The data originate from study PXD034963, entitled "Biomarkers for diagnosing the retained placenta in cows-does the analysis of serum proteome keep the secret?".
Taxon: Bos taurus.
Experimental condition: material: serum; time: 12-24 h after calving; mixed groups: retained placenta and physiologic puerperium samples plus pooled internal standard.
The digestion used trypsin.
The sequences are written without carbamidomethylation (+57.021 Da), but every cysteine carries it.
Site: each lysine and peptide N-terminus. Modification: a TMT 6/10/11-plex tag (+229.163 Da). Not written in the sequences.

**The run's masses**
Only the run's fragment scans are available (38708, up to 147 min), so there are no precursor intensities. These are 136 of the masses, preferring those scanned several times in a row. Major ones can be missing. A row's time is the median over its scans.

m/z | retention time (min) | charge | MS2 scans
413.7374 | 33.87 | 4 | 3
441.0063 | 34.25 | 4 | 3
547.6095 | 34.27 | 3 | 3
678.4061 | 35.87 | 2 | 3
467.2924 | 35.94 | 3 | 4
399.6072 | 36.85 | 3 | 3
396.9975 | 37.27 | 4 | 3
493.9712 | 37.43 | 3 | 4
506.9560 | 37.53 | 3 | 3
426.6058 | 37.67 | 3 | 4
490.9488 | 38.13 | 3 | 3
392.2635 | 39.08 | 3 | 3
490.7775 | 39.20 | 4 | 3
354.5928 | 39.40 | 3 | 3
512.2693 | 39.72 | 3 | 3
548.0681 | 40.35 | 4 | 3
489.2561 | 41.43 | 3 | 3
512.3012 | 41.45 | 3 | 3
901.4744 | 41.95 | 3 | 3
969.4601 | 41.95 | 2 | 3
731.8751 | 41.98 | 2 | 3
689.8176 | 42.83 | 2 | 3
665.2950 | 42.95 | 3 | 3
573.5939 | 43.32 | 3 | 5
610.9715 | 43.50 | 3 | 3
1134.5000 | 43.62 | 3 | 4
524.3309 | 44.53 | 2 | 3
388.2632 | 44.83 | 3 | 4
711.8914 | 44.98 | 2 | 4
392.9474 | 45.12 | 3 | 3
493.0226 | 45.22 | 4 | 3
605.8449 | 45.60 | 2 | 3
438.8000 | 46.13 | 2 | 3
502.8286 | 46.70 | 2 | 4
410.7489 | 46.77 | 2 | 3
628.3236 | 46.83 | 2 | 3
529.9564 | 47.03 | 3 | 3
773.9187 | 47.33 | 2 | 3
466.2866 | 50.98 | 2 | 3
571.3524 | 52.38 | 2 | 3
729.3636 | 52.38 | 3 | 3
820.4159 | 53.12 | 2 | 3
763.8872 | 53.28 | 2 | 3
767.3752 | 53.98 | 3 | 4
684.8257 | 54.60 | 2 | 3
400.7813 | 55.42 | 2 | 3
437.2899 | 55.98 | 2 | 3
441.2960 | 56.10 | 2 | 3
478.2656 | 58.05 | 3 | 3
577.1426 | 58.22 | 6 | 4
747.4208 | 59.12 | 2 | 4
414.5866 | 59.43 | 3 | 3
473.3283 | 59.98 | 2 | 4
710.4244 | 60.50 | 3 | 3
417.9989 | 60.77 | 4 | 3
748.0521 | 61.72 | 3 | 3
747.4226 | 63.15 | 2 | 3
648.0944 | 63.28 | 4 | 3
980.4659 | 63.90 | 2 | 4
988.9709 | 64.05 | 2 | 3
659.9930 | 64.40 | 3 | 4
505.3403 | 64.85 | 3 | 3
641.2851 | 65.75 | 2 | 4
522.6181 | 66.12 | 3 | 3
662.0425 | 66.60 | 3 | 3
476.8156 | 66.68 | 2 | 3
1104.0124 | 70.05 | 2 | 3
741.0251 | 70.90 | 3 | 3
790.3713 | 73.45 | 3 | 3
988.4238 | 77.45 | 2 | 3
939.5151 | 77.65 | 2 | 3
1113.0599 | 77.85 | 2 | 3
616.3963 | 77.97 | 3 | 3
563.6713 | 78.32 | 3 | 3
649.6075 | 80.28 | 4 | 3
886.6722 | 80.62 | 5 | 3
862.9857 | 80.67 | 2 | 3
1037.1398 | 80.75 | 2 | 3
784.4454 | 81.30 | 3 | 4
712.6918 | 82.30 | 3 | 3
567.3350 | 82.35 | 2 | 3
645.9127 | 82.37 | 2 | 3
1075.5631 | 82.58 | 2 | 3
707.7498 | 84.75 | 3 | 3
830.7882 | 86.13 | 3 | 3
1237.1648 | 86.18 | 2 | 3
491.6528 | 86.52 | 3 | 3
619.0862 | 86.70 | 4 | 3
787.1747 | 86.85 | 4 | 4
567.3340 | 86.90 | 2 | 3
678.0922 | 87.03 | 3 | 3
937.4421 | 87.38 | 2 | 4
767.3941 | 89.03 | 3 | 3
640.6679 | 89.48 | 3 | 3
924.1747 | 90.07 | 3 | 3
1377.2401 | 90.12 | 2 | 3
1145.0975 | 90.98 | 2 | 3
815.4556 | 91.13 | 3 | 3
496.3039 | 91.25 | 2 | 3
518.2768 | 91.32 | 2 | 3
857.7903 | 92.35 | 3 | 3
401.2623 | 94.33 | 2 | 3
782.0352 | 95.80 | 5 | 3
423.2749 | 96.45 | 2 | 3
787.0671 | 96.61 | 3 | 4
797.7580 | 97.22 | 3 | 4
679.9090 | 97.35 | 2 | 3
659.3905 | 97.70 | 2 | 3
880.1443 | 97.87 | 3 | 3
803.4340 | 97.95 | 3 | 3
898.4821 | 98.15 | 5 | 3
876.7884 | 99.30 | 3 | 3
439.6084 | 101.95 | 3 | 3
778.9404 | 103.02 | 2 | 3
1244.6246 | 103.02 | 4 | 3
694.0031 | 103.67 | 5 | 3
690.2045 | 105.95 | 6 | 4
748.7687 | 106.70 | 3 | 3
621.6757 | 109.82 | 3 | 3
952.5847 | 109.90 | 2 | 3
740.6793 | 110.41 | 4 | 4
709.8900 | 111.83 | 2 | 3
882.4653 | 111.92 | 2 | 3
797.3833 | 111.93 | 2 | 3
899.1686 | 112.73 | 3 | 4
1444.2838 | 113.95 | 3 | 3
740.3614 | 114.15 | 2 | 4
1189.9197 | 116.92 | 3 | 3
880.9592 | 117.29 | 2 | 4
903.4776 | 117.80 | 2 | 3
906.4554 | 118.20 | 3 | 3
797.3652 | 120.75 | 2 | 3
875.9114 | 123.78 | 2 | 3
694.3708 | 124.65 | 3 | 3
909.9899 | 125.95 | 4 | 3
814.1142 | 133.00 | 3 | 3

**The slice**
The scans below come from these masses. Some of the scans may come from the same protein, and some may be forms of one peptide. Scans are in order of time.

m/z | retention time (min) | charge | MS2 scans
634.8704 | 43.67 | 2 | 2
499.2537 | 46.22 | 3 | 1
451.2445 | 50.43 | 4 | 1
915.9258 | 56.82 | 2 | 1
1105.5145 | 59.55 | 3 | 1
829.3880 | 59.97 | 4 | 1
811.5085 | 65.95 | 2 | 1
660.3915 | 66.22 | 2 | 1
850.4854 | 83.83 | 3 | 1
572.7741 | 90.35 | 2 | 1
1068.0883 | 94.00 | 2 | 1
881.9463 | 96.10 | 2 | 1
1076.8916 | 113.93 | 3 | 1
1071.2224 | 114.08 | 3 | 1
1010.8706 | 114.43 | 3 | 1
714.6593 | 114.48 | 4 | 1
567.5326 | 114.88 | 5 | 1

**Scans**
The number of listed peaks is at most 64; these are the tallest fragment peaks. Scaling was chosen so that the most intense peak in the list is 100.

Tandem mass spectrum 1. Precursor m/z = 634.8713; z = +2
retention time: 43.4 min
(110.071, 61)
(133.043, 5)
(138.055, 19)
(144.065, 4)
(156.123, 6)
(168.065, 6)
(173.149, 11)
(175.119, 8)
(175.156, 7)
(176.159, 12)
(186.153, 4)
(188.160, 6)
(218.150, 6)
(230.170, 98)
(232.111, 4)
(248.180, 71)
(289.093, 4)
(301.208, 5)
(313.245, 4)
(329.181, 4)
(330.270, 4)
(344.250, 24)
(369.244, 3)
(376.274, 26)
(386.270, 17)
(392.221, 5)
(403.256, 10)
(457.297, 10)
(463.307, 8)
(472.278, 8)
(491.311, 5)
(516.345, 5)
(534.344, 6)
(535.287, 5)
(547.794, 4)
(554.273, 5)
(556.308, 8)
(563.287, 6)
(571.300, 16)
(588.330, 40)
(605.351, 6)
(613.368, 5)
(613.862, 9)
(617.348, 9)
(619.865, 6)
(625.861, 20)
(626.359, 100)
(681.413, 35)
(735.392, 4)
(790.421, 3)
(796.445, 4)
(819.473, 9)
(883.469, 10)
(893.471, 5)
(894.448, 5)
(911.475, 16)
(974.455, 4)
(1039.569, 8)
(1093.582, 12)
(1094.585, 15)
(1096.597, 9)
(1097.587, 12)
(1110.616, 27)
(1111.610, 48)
Top hit: RSDFASK (prob. 0.99)
From: Vitamin D-binding protein (GC, Q3MHN5)
Interpreted peaks: 230.170 = intact tag; 376.274 = y1; 386.270 = b1; 463.307 = y2; 534.344 = y3; 571.300 = b3-17; 588.330 = b3; 625.861 = precursor-18(2+); 626.359 = precursor-17(2+); 681.413 = y4; 735.392 = b4; 796.445 = y5; 883.469 = y6; 893.471 = b6

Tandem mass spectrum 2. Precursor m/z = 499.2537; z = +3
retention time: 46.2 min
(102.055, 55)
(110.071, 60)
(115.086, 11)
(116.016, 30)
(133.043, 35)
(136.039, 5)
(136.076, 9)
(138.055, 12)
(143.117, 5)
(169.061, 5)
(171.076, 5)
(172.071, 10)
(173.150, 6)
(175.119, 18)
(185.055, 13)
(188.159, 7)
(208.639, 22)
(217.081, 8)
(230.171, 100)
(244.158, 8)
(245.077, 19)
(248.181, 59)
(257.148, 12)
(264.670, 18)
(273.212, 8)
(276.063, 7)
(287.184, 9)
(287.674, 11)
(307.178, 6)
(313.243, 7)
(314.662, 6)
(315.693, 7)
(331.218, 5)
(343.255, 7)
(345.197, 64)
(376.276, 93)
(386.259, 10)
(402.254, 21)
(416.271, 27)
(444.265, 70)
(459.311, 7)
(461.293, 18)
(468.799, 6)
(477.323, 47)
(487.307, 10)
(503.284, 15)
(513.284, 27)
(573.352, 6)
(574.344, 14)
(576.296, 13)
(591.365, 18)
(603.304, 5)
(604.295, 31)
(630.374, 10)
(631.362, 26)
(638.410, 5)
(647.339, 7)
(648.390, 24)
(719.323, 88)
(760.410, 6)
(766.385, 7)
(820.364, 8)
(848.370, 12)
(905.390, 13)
Top hit: DVCDEGNTK (prob. 0.99)
From: Vitamin D-binding protein (GC, Q3MHN5)
Interpreted peaks: 102.055 = immonium E; 133.043 = immonium C(cam); 172.071 = internal GN; 217.081 = internal DE-28; 230.171 = intact tag; 245.077 = internal DE; 276.063 = internal CD; 287.184 = y3-18(2+); 287.674 = y3-17(2+); 315.693 = y4-18(2+); 345.197 = b1; 376.276 = y1; 416.271 = a2; 444.265 = b2; 459.311 = y2-18; 477.323 = y2; 573.352 = y3-18; 574.344 = y3-17; 576.296 = a3; 591.365 = y3; 604.295 = b3; 630.374 = y4-18; 631.362 = y4-17; 648.390 = y4; 719.323 = b4; 760.410 = y5-17; 848.370 = b5; 905.390 = b6

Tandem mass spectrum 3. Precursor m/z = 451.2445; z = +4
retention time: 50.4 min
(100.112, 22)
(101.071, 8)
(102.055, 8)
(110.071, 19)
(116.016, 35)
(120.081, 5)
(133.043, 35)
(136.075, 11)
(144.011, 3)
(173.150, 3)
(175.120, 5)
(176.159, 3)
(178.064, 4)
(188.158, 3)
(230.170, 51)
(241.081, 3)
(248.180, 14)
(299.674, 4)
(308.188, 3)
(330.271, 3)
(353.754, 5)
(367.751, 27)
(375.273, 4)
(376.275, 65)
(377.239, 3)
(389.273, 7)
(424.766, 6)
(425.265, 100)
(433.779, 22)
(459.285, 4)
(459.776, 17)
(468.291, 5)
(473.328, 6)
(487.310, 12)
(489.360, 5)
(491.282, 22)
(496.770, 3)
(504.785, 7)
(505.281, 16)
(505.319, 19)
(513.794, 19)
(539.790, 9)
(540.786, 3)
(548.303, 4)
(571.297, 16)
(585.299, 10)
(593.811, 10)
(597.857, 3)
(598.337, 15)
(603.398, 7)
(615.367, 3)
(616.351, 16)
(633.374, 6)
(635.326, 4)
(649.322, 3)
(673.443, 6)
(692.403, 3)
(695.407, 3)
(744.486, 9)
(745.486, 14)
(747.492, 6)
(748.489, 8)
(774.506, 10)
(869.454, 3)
Top hit: FKDCCQEK (prob. 0.99)
From: Vitamin D-binding protein (GC, Q3MHN5)
Interpreted peaks: 101.071 = immonium Q; 102.055 = immonium E; 120.081 = immonium F; 133.043 = immonium C(cam); 230.170 = intact tag; 308.188 = y3-18(2+); 367.751 = b2(2+); 376.275 = y1; 377.239 = b1; 425.265 = b3(2+); 487.310 = y2-18; 496.770 = b4-17(2+); 505.281 = b4(2+); 505.319 = y2; 585.299 = b5(2+); 615.367 = y3-18; 616.351 = y3-17; 633.374 = y3; 649.322 = b6(2+)

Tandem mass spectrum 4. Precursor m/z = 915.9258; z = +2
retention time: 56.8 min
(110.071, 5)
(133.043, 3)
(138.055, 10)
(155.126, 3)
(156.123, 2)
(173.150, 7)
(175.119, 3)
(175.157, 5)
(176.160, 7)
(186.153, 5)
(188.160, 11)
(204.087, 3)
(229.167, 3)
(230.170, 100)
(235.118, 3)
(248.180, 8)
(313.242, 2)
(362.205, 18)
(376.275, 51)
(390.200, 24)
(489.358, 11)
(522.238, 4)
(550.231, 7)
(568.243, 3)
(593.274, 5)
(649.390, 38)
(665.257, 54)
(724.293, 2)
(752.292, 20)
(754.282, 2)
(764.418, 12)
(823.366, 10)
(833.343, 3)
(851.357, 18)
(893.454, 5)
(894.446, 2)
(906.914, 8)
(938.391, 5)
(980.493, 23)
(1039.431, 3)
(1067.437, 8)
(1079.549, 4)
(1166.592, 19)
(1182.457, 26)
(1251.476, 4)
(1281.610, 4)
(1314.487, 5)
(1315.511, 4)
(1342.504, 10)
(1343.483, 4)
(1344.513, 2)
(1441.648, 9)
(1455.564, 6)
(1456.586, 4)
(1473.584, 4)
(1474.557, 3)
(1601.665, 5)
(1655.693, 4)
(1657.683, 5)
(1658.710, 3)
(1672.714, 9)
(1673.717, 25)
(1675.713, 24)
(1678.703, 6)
Top hit: CCDSVSEDCIK (prob. 0.99)
From: Vitamin D-binding protein (GC, Q3MHN5)
Interpreted peaks: 133.043 = immonium C(cam); 230.170 = intact tag; 362.205 = a1; 376.275 = y1; 390.200 = b1; 489.358 = y2; 522.238 = a2; 550.231 = b2; 649.390 = y3; 665.257 = b3; 724.293 = a4; 752.292 = b4; 764.418 = y4; 823.366 = a5; 833.343 = b5-18; 851.357 = b5; 893.454 = y5; 906.914 = precursor-18(2+); 938.391 = b6; 980.493 = y6; 1039.431 = a7; 1067.437 = b7; 1079.549 = y7; 1166.592 = y8; 1182.457 = b8; 1281.610 = y9; 1314.487 = a9; 1342.504 = b9; 1441.648 = y10; 1455.564 = b10

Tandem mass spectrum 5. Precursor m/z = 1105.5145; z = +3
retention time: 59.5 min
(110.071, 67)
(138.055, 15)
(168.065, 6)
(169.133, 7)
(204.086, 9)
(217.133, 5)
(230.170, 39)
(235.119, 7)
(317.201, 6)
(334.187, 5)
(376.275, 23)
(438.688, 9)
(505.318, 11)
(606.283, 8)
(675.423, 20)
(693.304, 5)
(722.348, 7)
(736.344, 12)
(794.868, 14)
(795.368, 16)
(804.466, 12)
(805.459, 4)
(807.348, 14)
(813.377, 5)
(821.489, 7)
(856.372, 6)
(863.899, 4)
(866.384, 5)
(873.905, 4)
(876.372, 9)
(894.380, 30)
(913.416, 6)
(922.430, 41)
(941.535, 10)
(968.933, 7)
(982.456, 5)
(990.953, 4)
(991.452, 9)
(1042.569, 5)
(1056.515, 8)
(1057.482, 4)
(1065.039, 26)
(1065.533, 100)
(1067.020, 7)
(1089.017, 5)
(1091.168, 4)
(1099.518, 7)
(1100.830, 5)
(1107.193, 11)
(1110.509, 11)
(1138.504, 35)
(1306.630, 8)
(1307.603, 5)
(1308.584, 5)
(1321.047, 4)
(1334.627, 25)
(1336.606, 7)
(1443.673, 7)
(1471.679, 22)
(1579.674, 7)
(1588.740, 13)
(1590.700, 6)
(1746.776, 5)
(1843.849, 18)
Top hit: SCESNSPFPVHPGTPECCTHEGLEK (prob. 0.99)
From: Vitamin D-binding protein (GC, Q3MHN5)
Interpreted peaks: 110.071 = immonium H; 230.170 = intact tag; 235.119 = internal HP; 317.201 = b1; 334.187 = internal PVH; 376.275 = y1; 505.318 = y2; 675.423 = y4; 693.304 = b4; 736.344 = b11(2+); 794.868 = y11(2+); 795.368 = y11(2+) iso1; 804.466 = y5; 807.348 = b5; 813.377 = b13(2+); 863.899 = b14(2+); 866.384 = a6; 873.905 = y13(2+); 876.372 = b6-18; 894.380 = b6; 913.416 = y14-18(2+); 922.430 = y14(2+); 941.535 = y6; 982.456 = y15-17(2+); 990.953 = y15(2+); 991.452 = y15(2+) iso1; 1042.569 = y7; 1089.017 = y17(2+); 1099.518 = precursor-18(3+); 1110.509 = a8; 1138.504 = b8; 1306.630 = a10; 1334.627 = b10; 1471.679 = b11; 1588.740 = y11; 1746.776 = y13; 1843.849 = y14

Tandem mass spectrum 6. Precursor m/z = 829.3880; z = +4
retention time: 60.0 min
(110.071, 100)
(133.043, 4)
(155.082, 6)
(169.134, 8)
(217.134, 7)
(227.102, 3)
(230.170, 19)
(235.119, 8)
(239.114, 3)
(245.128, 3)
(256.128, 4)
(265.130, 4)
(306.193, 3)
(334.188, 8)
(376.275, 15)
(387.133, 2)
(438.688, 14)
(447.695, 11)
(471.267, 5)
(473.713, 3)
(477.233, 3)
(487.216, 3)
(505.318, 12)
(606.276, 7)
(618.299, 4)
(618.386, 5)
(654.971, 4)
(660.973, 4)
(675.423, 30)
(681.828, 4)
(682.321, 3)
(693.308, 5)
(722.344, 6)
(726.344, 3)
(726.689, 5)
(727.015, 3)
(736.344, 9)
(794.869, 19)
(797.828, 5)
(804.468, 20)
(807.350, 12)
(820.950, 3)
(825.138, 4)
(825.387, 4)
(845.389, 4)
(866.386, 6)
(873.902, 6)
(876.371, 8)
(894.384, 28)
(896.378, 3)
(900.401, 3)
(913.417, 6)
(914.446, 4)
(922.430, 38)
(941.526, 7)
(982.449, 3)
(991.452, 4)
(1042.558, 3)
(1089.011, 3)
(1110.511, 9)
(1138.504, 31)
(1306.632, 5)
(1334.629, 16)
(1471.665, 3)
The same neutral mass as scan 5, at another charge and at about the same time. Recurring here: that scan's y2, y4, y5, y6, y11(2+), y13(2+), y14(2+) and y17(2+).
Top hit: SCESNSPFPVHPGTPECCTHEGLEK (prob. 0.99)
From: Vitamin D-binding protein (GC, Q3MHN5)
Interpreted peaks: 110.071 = immonium H; 133.043 = immonium C(cam); 155.082 = internal PG; 217.134 = internal PF-28; 227.102 = internal PE; 230.170 = intact tag; 235.119 = internal HP; 239.114 = internal TH; 245.128 = internal PF; 256.128 = internal PGT; 334.188 = internal PVH; 376.275 = y1; 387.133 = internal PEC; 471.267 = y6(2+); 477.233 = b2; 505.318 = y2; 606.276 = b3; 660.973 = y15(3+); 675.423 = y4; 681.828 = y9(2+); 693.308 = b4; 726.344 = y17(3+); 736.344 = b11(2+); 794.869 = y11(2+); 804.468 = y5; 807.350 = b5; 825.138 = precursor-17(4+); 825.387 = precursor-17(4+) iso1; 845.389 = y12(2+); 866.386 = a6; 873.902 = y13(2+); 876.371 = b6-18; 894.384 = b6; 913.417 = y14-18(2+); 922.430 = y14(2+); 941.526 = y6; 982.449 = y15-17(2+); 1089.011 = y17(2+); 1110.511 = a8; 1138.504 = b8; 1306.632 = a10; 1334.629 = b10

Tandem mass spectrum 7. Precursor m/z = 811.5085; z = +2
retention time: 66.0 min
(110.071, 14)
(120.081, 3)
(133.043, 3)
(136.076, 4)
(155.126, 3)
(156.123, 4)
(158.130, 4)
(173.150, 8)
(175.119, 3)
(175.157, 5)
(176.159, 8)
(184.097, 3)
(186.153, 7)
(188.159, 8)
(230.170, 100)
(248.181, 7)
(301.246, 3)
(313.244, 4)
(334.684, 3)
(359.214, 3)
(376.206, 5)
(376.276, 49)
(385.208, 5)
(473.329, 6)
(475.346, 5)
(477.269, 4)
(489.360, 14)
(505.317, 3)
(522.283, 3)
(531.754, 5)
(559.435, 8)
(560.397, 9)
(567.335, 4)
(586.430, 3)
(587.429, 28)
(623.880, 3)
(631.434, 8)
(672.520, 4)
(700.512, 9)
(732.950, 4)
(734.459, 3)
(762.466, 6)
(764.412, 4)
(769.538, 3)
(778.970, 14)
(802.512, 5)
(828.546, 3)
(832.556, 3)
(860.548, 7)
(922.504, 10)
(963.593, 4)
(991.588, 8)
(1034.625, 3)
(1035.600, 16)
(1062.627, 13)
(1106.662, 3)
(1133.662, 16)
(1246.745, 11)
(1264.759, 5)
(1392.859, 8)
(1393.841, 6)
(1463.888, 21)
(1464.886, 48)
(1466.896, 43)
Top hit: KLCMAALK (prob. 0.99)
From: Vitamin D-binding protein (GC, Q3MHN5)
Interpreted peaks: 133.043 = immonium C(cam); 230.170 = intact tag; 376.276 = y1; 489.360 = y2; 559.435 = a1; 560.397 = y3; 567.335 = b6(2+); 587.429 = b1; 623.880 = b7(2+); 631.434 = y4; 672.520 = a2; 700.512 = b2; 762.466 = y5; 802.512 = precursor-18(2+); 832.556 = a3; 860.548 = b3; 922.504 = y6; 963.593 = a4; 991.588 = b4; 1034.625 = a5; 1035.600 = y7; 1062.627 = b5; 1133.662 = b6; 1246.745 = b7

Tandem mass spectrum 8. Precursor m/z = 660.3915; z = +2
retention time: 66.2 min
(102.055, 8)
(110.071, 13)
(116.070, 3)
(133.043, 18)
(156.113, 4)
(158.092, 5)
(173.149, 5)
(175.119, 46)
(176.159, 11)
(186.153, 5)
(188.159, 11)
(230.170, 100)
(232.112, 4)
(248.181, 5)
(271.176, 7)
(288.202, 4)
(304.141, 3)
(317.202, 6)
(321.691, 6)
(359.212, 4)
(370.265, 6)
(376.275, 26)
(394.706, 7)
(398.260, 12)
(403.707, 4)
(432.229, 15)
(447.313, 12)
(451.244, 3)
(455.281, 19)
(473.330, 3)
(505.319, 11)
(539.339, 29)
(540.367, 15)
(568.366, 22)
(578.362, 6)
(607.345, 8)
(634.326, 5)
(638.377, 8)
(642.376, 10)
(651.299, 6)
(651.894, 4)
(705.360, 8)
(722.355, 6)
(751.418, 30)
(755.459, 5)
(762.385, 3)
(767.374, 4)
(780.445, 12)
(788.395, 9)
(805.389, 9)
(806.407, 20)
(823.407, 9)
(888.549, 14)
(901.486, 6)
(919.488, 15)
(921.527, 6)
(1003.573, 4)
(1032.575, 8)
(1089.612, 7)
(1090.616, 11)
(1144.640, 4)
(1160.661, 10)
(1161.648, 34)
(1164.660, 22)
Top hit: SDTTATLLIR (prob. 0.75)
Interpreted peaks: 158.092 = y1-17; 175.119 = y1; 230.170 = intact tag; 271.176 = y2-17; 288.202 = y2; 317.202 = b1; 432.229 = b2; 634.326 = b4; 705.360 = b5; 788.395 = b6-18; 806.407 = b6; 888.549 = y8; 901.486 = b7-18; 919.488 = b7; 1003.573 = y9; 1032.575 = b8

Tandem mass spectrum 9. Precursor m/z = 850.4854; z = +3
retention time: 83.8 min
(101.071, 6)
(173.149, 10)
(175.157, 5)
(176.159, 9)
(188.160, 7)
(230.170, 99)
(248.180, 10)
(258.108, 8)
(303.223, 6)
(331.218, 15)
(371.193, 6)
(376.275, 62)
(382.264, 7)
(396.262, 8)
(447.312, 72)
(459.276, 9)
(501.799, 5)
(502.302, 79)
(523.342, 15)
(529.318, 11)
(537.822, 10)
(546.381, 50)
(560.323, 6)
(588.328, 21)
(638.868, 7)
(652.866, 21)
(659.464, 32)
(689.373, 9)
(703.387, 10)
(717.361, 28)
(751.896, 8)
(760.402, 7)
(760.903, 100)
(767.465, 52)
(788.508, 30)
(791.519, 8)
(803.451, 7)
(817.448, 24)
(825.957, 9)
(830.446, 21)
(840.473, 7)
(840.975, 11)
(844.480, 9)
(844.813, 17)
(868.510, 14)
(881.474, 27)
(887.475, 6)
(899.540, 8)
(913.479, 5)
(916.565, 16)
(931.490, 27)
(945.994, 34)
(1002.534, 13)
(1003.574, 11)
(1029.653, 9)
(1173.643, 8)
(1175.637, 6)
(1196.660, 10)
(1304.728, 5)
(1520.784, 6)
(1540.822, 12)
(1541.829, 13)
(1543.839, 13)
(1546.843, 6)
Top hit: GKFPDATETDLQELVAK (prob. 0.99)
From: Vitamin D-binding protein (GC, Q3MHN5)
Interpreted peaks: 101.071 = immonium Q; 230.170 = intact tag; 258.108 = internal QE; 371.193 = internal LQE; 376.275 = y1; 396.262 = b3(2+); 447.312 = y2; 502.302 = b5(2+); 537.822 = b6(2+); 546.381 = y3; 652.866 = b8(2+); 659.464 = y4; 703.387 = b9(2+); 751.896 = b10-18(2+); 760.903 = b10(2+); 788.508 = y5; 791.519 = b3; 817.448 = b11(2+); 844.480 = precursor-18(3+); 844.813 = precursor-17(3+); 881.474 = b12(2+); 899.540 = y6-17; 916.565 = y6; 945.994 = b13(2+); 1002.534 = b14(2+); 1029.653 = y7; 1304.728 = b8; 1546.843 = y12
Looks chimeric with: TQEELTPFFK, 2+, precursor 849.48. Ions: 459.276 = b2; 523.342 = y2; 717.361 = b4; 767.465 = y4; 830.446 = b5; 868.510 = y5; 931.490 = b6

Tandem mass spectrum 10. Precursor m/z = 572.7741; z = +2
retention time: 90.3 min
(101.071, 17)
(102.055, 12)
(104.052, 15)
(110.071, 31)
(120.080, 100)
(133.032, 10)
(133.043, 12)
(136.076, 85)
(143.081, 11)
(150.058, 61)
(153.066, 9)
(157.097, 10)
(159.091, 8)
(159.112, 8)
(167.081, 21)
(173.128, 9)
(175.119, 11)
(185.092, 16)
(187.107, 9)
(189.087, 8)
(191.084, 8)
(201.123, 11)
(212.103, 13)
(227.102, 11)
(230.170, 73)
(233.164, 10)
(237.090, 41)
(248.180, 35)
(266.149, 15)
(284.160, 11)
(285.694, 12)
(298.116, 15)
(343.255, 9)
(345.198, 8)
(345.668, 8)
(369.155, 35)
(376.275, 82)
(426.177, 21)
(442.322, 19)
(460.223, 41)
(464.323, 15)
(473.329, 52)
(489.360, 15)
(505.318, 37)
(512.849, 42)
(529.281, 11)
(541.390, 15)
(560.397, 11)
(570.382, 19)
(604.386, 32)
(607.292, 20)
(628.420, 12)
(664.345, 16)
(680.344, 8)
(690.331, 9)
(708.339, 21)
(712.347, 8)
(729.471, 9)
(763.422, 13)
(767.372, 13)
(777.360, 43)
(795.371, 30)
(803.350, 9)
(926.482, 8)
Top hit: DDFTSLSM (prob. 0.99)
From: a variant or close relative of Vitamin D-binding protein (GC, Q3MHN5)
Interpreted peaks: 104.052 = immonium M; 120.080 = immonium F; 150.058 = y1; 230.170 = intact tag; 237.090 = y2; 345.198 = b1; 460.223 = b2; 607.292 = b3; 680.344 = a4; 690.331 = b4-18; 708.339 = b4; 767.372 = a5; 777.360 = b5-18; 795.371 = b5

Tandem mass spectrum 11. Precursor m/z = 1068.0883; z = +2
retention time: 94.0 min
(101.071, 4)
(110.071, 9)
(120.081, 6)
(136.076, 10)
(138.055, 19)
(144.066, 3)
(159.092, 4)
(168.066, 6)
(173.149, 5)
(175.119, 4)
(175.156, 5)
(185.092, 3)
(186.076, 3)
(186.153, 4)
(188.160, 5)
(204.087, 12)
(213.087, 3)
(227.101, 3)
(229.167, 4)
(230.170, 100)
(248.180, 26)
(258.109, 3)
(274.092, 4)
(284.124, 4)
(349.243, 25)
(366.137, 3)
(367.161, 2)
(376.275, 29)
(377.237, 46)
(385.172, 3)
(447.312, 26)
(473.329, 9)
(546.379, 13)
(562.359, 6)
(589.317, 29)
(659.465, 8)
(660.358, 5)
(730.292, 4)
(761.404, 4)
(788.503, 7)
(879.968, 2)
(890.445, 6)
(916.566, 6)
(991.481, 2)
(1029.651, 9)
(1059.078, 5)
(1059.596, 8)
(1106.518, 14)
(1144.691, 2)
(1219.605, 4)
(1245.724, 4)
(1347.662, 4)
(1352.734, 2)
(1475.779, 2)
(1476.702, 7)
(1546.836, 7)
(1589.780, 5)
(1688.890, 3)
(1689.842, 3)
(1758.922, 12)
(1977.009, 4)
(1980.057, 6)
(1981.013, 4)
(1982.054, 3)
Relative to scan 9, this peptide measures about 414.27 Da lighter. Recurring here: scan 9's y1, y2, y3, y4, y5, y6, y7 and y12. Shifted by that mass: that scan's b3 to 377.237 (b1 here), b8 to 890.445 (b6 here).
Top hit: FPDATETDLQELVAK (prob. 0.99)
From: Vitamin D-binding protein (GC, Q3MHN5)
Interpreted peaks: 101.071 = immonium Q; 120.081 = immonium F; 185.092 = internal PD-28; 213.087 = internal PD; 230.170 = intact tag; 258.109 = internal QE; 284.124 = internal PDA; 349.243 = a1; 376.275 = y1; 377.237 = b1; 385.172 = internal PDAT; 447.312 = y2; 546.379 = y3; 589.317 = b3; 659.465 = y4; 660.358 = b4; 761.404 = b5; 788.503 = y5; 879.968 = y14(2+); 890.445 = b6; 916.566 = y6; 991.481 = b7; 1029.651 = y7; 1059.078 = precursor-18(2+); 1106.518 = b8; 1219.605 = b9; 1245.724 = y9; 1347.662 = b10; 1476.702 = b11; 1546.836 = y12; 1589.780 = b12; 1758.922 = y14

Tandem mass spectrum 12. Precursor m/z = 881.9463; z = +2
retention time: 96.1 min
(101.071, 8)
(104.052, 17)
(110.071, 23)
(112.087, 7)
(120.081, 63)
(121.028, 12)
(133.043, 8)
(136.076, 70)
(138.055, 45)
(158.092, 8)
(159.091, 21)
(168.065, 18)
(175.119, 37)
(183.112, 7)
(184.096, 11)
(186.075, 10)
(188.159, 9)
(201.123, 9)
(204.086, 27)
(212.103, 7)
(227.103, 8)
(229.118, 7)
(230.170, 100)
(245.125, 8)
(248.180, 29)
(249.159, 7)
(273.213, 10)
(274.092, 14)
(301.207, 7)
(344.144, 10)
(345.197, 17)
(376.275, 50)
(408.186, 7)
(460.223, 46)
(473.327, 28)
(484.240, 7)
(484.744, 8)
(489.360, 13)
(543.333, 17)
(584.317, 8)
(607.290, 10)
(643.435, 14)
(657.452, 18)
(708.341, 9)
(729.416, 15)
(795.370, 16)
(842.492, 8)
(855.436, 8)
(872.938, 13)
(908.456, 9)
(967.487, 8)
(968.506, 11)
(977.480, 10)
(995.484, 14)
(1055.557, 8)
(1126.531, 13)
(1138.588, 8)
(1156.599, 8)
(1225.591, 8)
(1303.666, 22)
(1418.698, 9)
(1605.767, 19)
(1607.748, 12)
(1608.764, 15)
Compared with scan 10, this peptide measures about 618.34 Da heavier. Recurring here: that scan's b1, b2, b3, b4 and b5. Moved by the same mass: scan 10's y2 to 855.436 (y7 here).
Top hit: DDFTSLSMVLYSR (prob. 0.99)
From: a variant or close relative of Vitamin D-binding protein (GC, Q3MHN5)
Interpreted peaks: 104.052 = immonium M; 112.087 = immonium R-17; 120.081 = immonium F; 136.076 = immonium Y; 158.092 = y1-17; 175.119 = y1; 183.112 = internal SL-18; 201.123 = internal SL; 230.170 = intact tag; 245.125 = y2-17; 345.197 = b1; 408.186 = y3-17; 460.223 = b2; 607.290 = b3; 708.341 = b4; 795.370 = b5; 855.436 = y7; 872.938 = precursor-18(2+); 908.456 = b6; 967.487 = a7; 977.480 = b7-18; 995.484 = b7; 1055.557 = y9; 1126.531 = b8; 1138.588 = y10-18; 1156.599 = y10; 1225.591 = b9; 1303.666 = y11; 1418.698 = y12

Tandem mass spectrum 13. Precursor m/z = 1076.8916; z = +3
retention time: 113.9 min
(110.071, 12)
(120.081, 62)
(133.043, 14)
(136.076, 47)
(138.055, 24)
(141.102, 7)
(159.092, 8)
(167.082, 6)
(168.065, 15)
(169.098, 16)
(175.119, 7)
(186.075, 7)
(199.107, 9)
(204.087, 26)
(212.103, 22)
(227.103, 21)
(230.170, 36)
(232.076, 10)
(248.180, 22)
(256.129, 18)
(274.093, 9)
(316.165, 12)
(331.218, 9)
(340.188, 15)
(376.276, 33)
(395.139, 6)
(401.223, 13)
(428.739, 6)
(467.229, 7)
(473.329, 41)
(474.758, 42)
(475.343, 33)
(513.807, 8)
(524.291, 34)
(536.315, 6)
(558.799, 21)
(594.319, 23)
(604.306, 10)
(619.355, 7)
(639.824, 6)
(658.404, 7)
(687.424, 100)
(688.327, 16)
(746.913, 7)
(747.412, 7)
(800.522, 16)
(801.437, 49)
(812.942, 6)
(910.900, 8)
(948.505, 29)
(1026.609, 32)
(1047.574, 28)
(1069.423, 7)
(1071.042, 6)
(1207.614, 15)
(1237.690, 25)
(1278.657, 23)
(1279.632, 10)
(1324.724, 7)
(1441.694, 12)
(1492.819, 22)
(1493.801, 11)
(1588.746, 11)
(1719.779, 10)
Top hit: TPMEIFVCAYFM[+15.9949]PASPNPELPDVK at M+1 (prob. 0.90)
From: Vitamin D-binding protein (GC, Q3MHN5)
Interpreted peaks: 120.081 = immonium F; 133.043 = immonium C(cam); 136.076 = immonium Y; 141.102 = internal PA-28; 169.098 = internal PA; 199.107 = internal PE-28; 212.103 = internal PN; 227.103 = internal PE; 230.170 = intact tag; 232.076 = internal CA; 256.129 = internal PAS; 331.218 = b1; 340.188 = internal PEL; 376.276 = y1; 395.139 = internal CAY; 475.343 = y2; 513.807 = y7(2+); 619.355 = y9(2+); 687.424 = y4; 746.913 = y12(2+); 747.412 = y12(2+) iso1; 800.522 = y5; 801.437 = b5; 948.505 = b6; 1026.609 = y7; 1047.574 = b7; 1207.614 = b8; 1237.690 = y9; 1278.657 = b9; 1324.724 = y10; 1441.694 = b10; 1492.819 = y12; 1588.746 = b11

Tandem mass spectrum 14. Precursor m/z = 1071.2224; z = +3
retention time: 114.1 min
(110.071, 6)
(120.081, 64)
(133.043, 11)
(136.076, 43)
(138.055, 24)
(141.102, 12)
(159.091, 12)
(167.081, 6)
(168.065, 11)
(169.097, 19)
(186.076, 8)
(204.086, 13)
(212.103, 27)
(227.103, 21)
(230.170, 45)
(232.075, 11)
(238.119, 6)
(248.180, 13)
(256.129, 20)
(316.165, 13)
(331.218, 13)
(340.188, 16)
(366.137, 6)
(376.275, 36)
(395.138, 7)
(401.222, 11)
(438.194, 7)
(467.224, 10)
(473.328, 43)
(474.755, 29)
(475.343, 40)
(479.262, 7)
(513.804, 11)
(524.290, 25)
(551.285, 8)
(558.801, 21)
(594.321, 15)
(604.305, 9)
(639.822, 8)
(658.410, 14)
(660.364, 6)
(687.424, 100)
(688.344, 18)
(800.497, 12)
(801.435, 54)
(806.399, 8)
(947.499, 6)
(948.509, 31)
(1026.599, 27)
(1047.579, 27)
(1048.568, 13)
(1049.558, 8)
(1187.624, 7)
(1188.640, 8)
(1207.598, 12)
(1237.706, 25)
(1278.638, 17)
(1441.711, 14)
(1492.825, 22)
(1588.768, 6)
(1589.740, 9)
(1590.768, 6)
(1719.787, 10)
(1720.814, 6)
Top hit: TPMEIFVCAYFMPASPNPELPDVK (prob. 0.90)
From: Vitamin D-binding protein (GC, Q3MHN5)
Interpreted peaks: 120.081 = immonium F; 133.043 = immonium C(cam); 136.076 = immonium Y; 141.102 = internal PA-28; 169.097 = internal PA; 212.103 = internal PN; 227.103 = internal PE; 230.170 = intact tag; 232.075 = internal CA; 238.119 = internal PAS-18; 256.129 = internal PAS; 331.218 = b1; 340.188 = internal PEL; 376.275 = y1; 395.138 = internal CAY; 438.194 = internal PNPE; 467.224 = internal PASPN; 475.343 = y2; 513.804 = y7(2+); 687.424 = y4; 688.344 = b4; 800.497 = y5; 801.435 = b5; 948.509 = b6; 1026.599 = y7; 1047.579 = b7; 1207.598 = b8; 1237.706 = y9; 1278.638 = b9; 1441.711 = b10; 1492.825 = y12; 1588.768 = b11; 1719.787 = b12

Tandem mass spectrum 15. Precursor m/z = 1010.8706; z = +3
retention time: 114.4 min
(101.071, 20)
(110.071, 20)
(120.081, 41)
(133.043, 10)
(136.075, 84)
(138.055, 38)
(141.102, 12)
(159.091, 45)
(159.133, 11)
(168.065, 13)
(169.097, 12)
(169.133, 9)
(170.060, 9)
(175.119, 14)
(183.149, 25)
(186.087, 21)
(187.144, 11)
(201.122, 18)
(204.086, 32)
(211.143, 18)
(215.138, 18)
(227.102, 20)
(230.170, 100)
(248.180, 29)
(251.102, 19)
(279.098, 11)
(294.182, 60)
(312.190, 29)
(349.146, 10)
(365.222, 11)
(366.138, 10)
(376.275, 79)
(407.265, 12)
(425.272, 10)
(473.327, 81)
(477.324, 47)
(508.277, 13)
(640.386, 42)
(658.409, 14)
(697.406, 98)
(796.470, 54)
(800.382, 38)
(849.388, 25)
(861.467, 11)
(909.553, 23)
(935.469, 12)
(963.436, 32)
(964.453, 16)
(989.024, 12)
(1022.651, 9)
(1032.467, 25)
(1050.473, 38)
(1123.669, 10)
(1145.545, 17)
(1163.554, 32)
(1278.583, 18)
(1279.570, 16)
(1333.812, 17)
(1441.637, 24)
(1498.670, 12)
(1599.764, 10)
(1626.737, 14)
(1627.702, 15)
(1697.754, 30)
Top hit: FMYEYSIN[+0.9840]YGQAPLTLLVGYTK (prob. 0.99)
From: Vitamin D-binding protein (GC, Q3MHN5)
Interpreted peaks: 101.071 = immonium Q; 120.081 = immonium F; 136.075 = immonium Y; 141.102 = internal AP-28; 169.097 = internal AP; 183.149 = internal PL-28; 186.087 = internal GQ; 187.144 = internal LT-28; 201.122 = internal SI; 211.143 = internal PL; 215.138 = internal LT; 230.170 = intact tag; 251.102 = internal YS; 279.098 = internal N[+0.9840]Y; 312.190 = y3-17(2+); 349.146 = internal YGQ; 376.275 = y1; 425.272 = internal PLTL; 477.324 = y2; 508.277 = b2; 640.386 = y3; 658.409 = y10-18(2+); 697.406 = y4; 796.470 = y5; 800.382 = b4; 909.553 = y6; 963.436 = b5; 1022.651 = y7; 1032.467 = b6-18; 1050.473 = b6; 1123.669 = y8; 1145.545 = b7-18; 1163.554 = b7; 1278.583 = b8; 1333.812 = y10; 1441.637 = b9; 1498.670 = b10; 1626.737 = b11; 1697.754 = b12

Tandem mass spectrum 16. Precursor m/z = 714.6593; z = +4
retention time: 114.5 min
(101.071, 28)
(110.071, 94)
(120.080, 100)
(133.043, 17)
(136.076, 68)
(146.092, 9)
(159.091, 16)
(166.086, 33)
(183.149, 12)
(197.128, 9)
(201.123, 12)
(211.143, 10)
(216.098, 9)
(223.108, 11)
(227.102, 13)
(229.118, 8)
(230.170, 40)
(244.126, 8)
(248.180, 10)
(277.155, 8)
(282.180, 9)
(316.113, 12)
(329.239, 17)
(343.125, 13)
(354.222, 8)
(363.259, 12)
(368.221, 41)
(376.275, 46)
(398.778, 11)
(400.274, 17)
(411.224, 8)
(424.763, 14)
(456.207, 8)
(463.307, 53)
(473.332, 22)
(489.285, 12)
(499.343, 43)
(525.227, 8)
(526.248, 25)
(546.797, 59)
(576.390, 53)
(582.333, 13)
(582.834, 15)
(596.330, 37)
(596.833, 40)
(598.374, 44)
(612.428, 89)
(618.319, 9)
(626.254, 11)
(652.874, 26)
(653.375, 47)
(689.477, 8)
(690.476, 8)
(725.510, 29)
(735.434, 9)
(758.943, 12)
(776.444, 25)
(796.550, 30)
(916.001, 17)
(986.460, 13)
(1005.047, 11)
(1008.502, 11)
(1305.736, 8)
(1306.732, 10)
Top hit: VPTAHLEDVLPLAEDITTILSK plus a sodium ion in place of a proton (+21.982 Da), site not determined (prob. 0.90)
From: Vitamin D-binding protein (GC, Q3MHN5)
Interpreted peaks: 110.071 = immonium H; 230.170 = intact tag; 282.180 = internal PLA; 329.239 = b1; 368.221 = b5(2+); 376.275 = y1; 424.763 = b6(2+); 463.307 = y2; 489.285 = b7(2+); 499.343 = a3; 546.797 = b8(2+); 576.390 = y3; 596.330 = b9(2+); 596.833 = b9(2+) iso1; 598.374 = b4; 652.874 = b10(2+); 689.477 = y4; 735.434 = b5; 776.444 = y12(2+)

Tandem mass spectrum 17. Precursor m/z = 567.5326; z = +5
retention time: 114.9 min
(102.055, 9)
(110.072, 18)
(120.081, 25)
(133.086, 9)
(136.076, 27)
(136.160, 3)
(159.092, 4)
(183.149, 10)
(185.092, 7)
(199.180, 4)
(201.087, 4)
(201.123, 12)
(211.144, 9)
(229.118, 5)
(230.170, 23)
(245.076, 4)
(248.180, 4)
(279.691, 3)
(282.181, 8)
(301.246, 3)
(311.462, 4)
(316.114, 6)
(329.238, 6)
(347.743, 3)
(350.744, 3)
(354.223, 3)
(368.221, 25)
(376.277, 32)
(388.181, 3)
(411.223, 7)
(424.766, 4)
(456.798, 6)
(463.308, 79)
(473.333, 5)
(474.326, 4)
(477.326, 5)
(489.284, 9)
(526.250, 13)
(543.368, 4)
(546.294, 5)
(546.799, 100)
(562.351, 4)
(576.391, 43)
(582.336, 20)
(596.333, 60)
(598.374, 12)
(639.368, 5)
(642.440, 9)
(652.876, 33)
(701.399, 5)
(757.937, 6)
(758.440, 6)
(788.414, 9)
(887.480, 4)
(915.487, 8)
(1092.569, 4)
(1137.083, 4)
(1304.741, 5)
Relative to scan 16, the neutral mass is about 21.98 Da lighter. Shared peaks include scan 16's b6(2+), b7(2+), b8(2+), b9(2+), b10(2+), y1, y2 and y3.
Top hit: VPTAHLEDVLPLAEDITTILSK (prob. 0.99)
From: Vitamin D-binding protein (GC, Q3MHN5)
Interpreted peaks: 102.055 = immonium E; 110.072 = immonium H; 183.149 = internal LP-28; 201.087 = internal AE; 201.123 = internal LS; 211.144 = internal LP; 229.118 = internal DI; 230.170 = intact tag; 245.076 = internal ED; 279.691 = y3-18(2+); 282.181 = internal PLA; 301.246 = a1; 316.114 = internal AED; 329.238 = b1; 368.221 = b5(2+); 376.277 = y1; 411.223 = internal PLAE; 424.766 = b6(2+); 463.308 = y2; 489.284 = b7(2+); 526.250 = internal PLAED; 546.799 = b8(2+); 576.391 = y3; 596.333 = b9(2+); 598.374 = b4; 652.876 = b10(2+); 701.399 = b11(2+); 757.937 = b12(2+); 758.440 = b12(2+) iso1; 915.487 = b15(2+); 1304.741 = b10

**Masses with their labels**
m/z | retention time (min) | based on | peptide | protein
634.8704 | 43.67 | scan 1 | RSDFASK | GC
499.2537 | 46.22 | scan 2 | DVCDEGNTK | GC
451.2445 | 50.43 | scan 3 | FKDCCQEK | GC
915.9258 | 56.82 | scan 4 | CCDSVSEDCIK | GC
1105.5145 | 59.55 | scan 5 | SCESNSPFPVHPGTPECCTHEGLEK | GC
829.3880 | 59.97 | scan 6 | SCESNSPFPVHPGTPECCTHEGLEK | GC
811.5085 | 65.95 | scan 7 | KLCMAALK | GC
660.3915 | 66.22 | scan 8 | SDTTATLLIR (uncertain) | -
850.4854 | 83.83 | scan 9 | GKFPDATETDLQELVAK | GC
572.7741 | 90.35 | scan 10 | DDFTSLSM | a variant or close relative of GC
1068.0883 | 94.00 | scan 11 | FPDATETDLQELVAK | GC
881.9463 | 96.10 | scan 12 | DDFTSLSMVLYSR | a variant or close relative of GC
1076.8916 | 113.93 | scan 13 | TPMEIFVCAYFM[+15.9949]PASPNPELPDVK at M+1 | GC
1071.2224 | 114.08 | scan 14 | TPMEIFVCAYFMPASPNPELPDVK | GC
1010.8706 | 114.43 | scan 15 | FMYEYSIN[+0.9840]YGQAPLTLLVGYTK | GC
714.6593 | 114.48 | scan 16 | VPTAHLEDVLPLAEDITTILSK plus a sodium ion in place of a proton (+21.982 Da), site not determined | GC
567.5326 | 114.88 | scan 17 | VPTAHLEDVLPLAEDITTILSK | GC

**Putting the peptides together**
- Scans 1, 2, 3, 4, 5, 6, 7, 9, 10, 11, 12, 13, 14, 15, 16 and 17: 13 peptides of Vitamin D-binding protein (GC, Q3MHN5) or of its close relatives.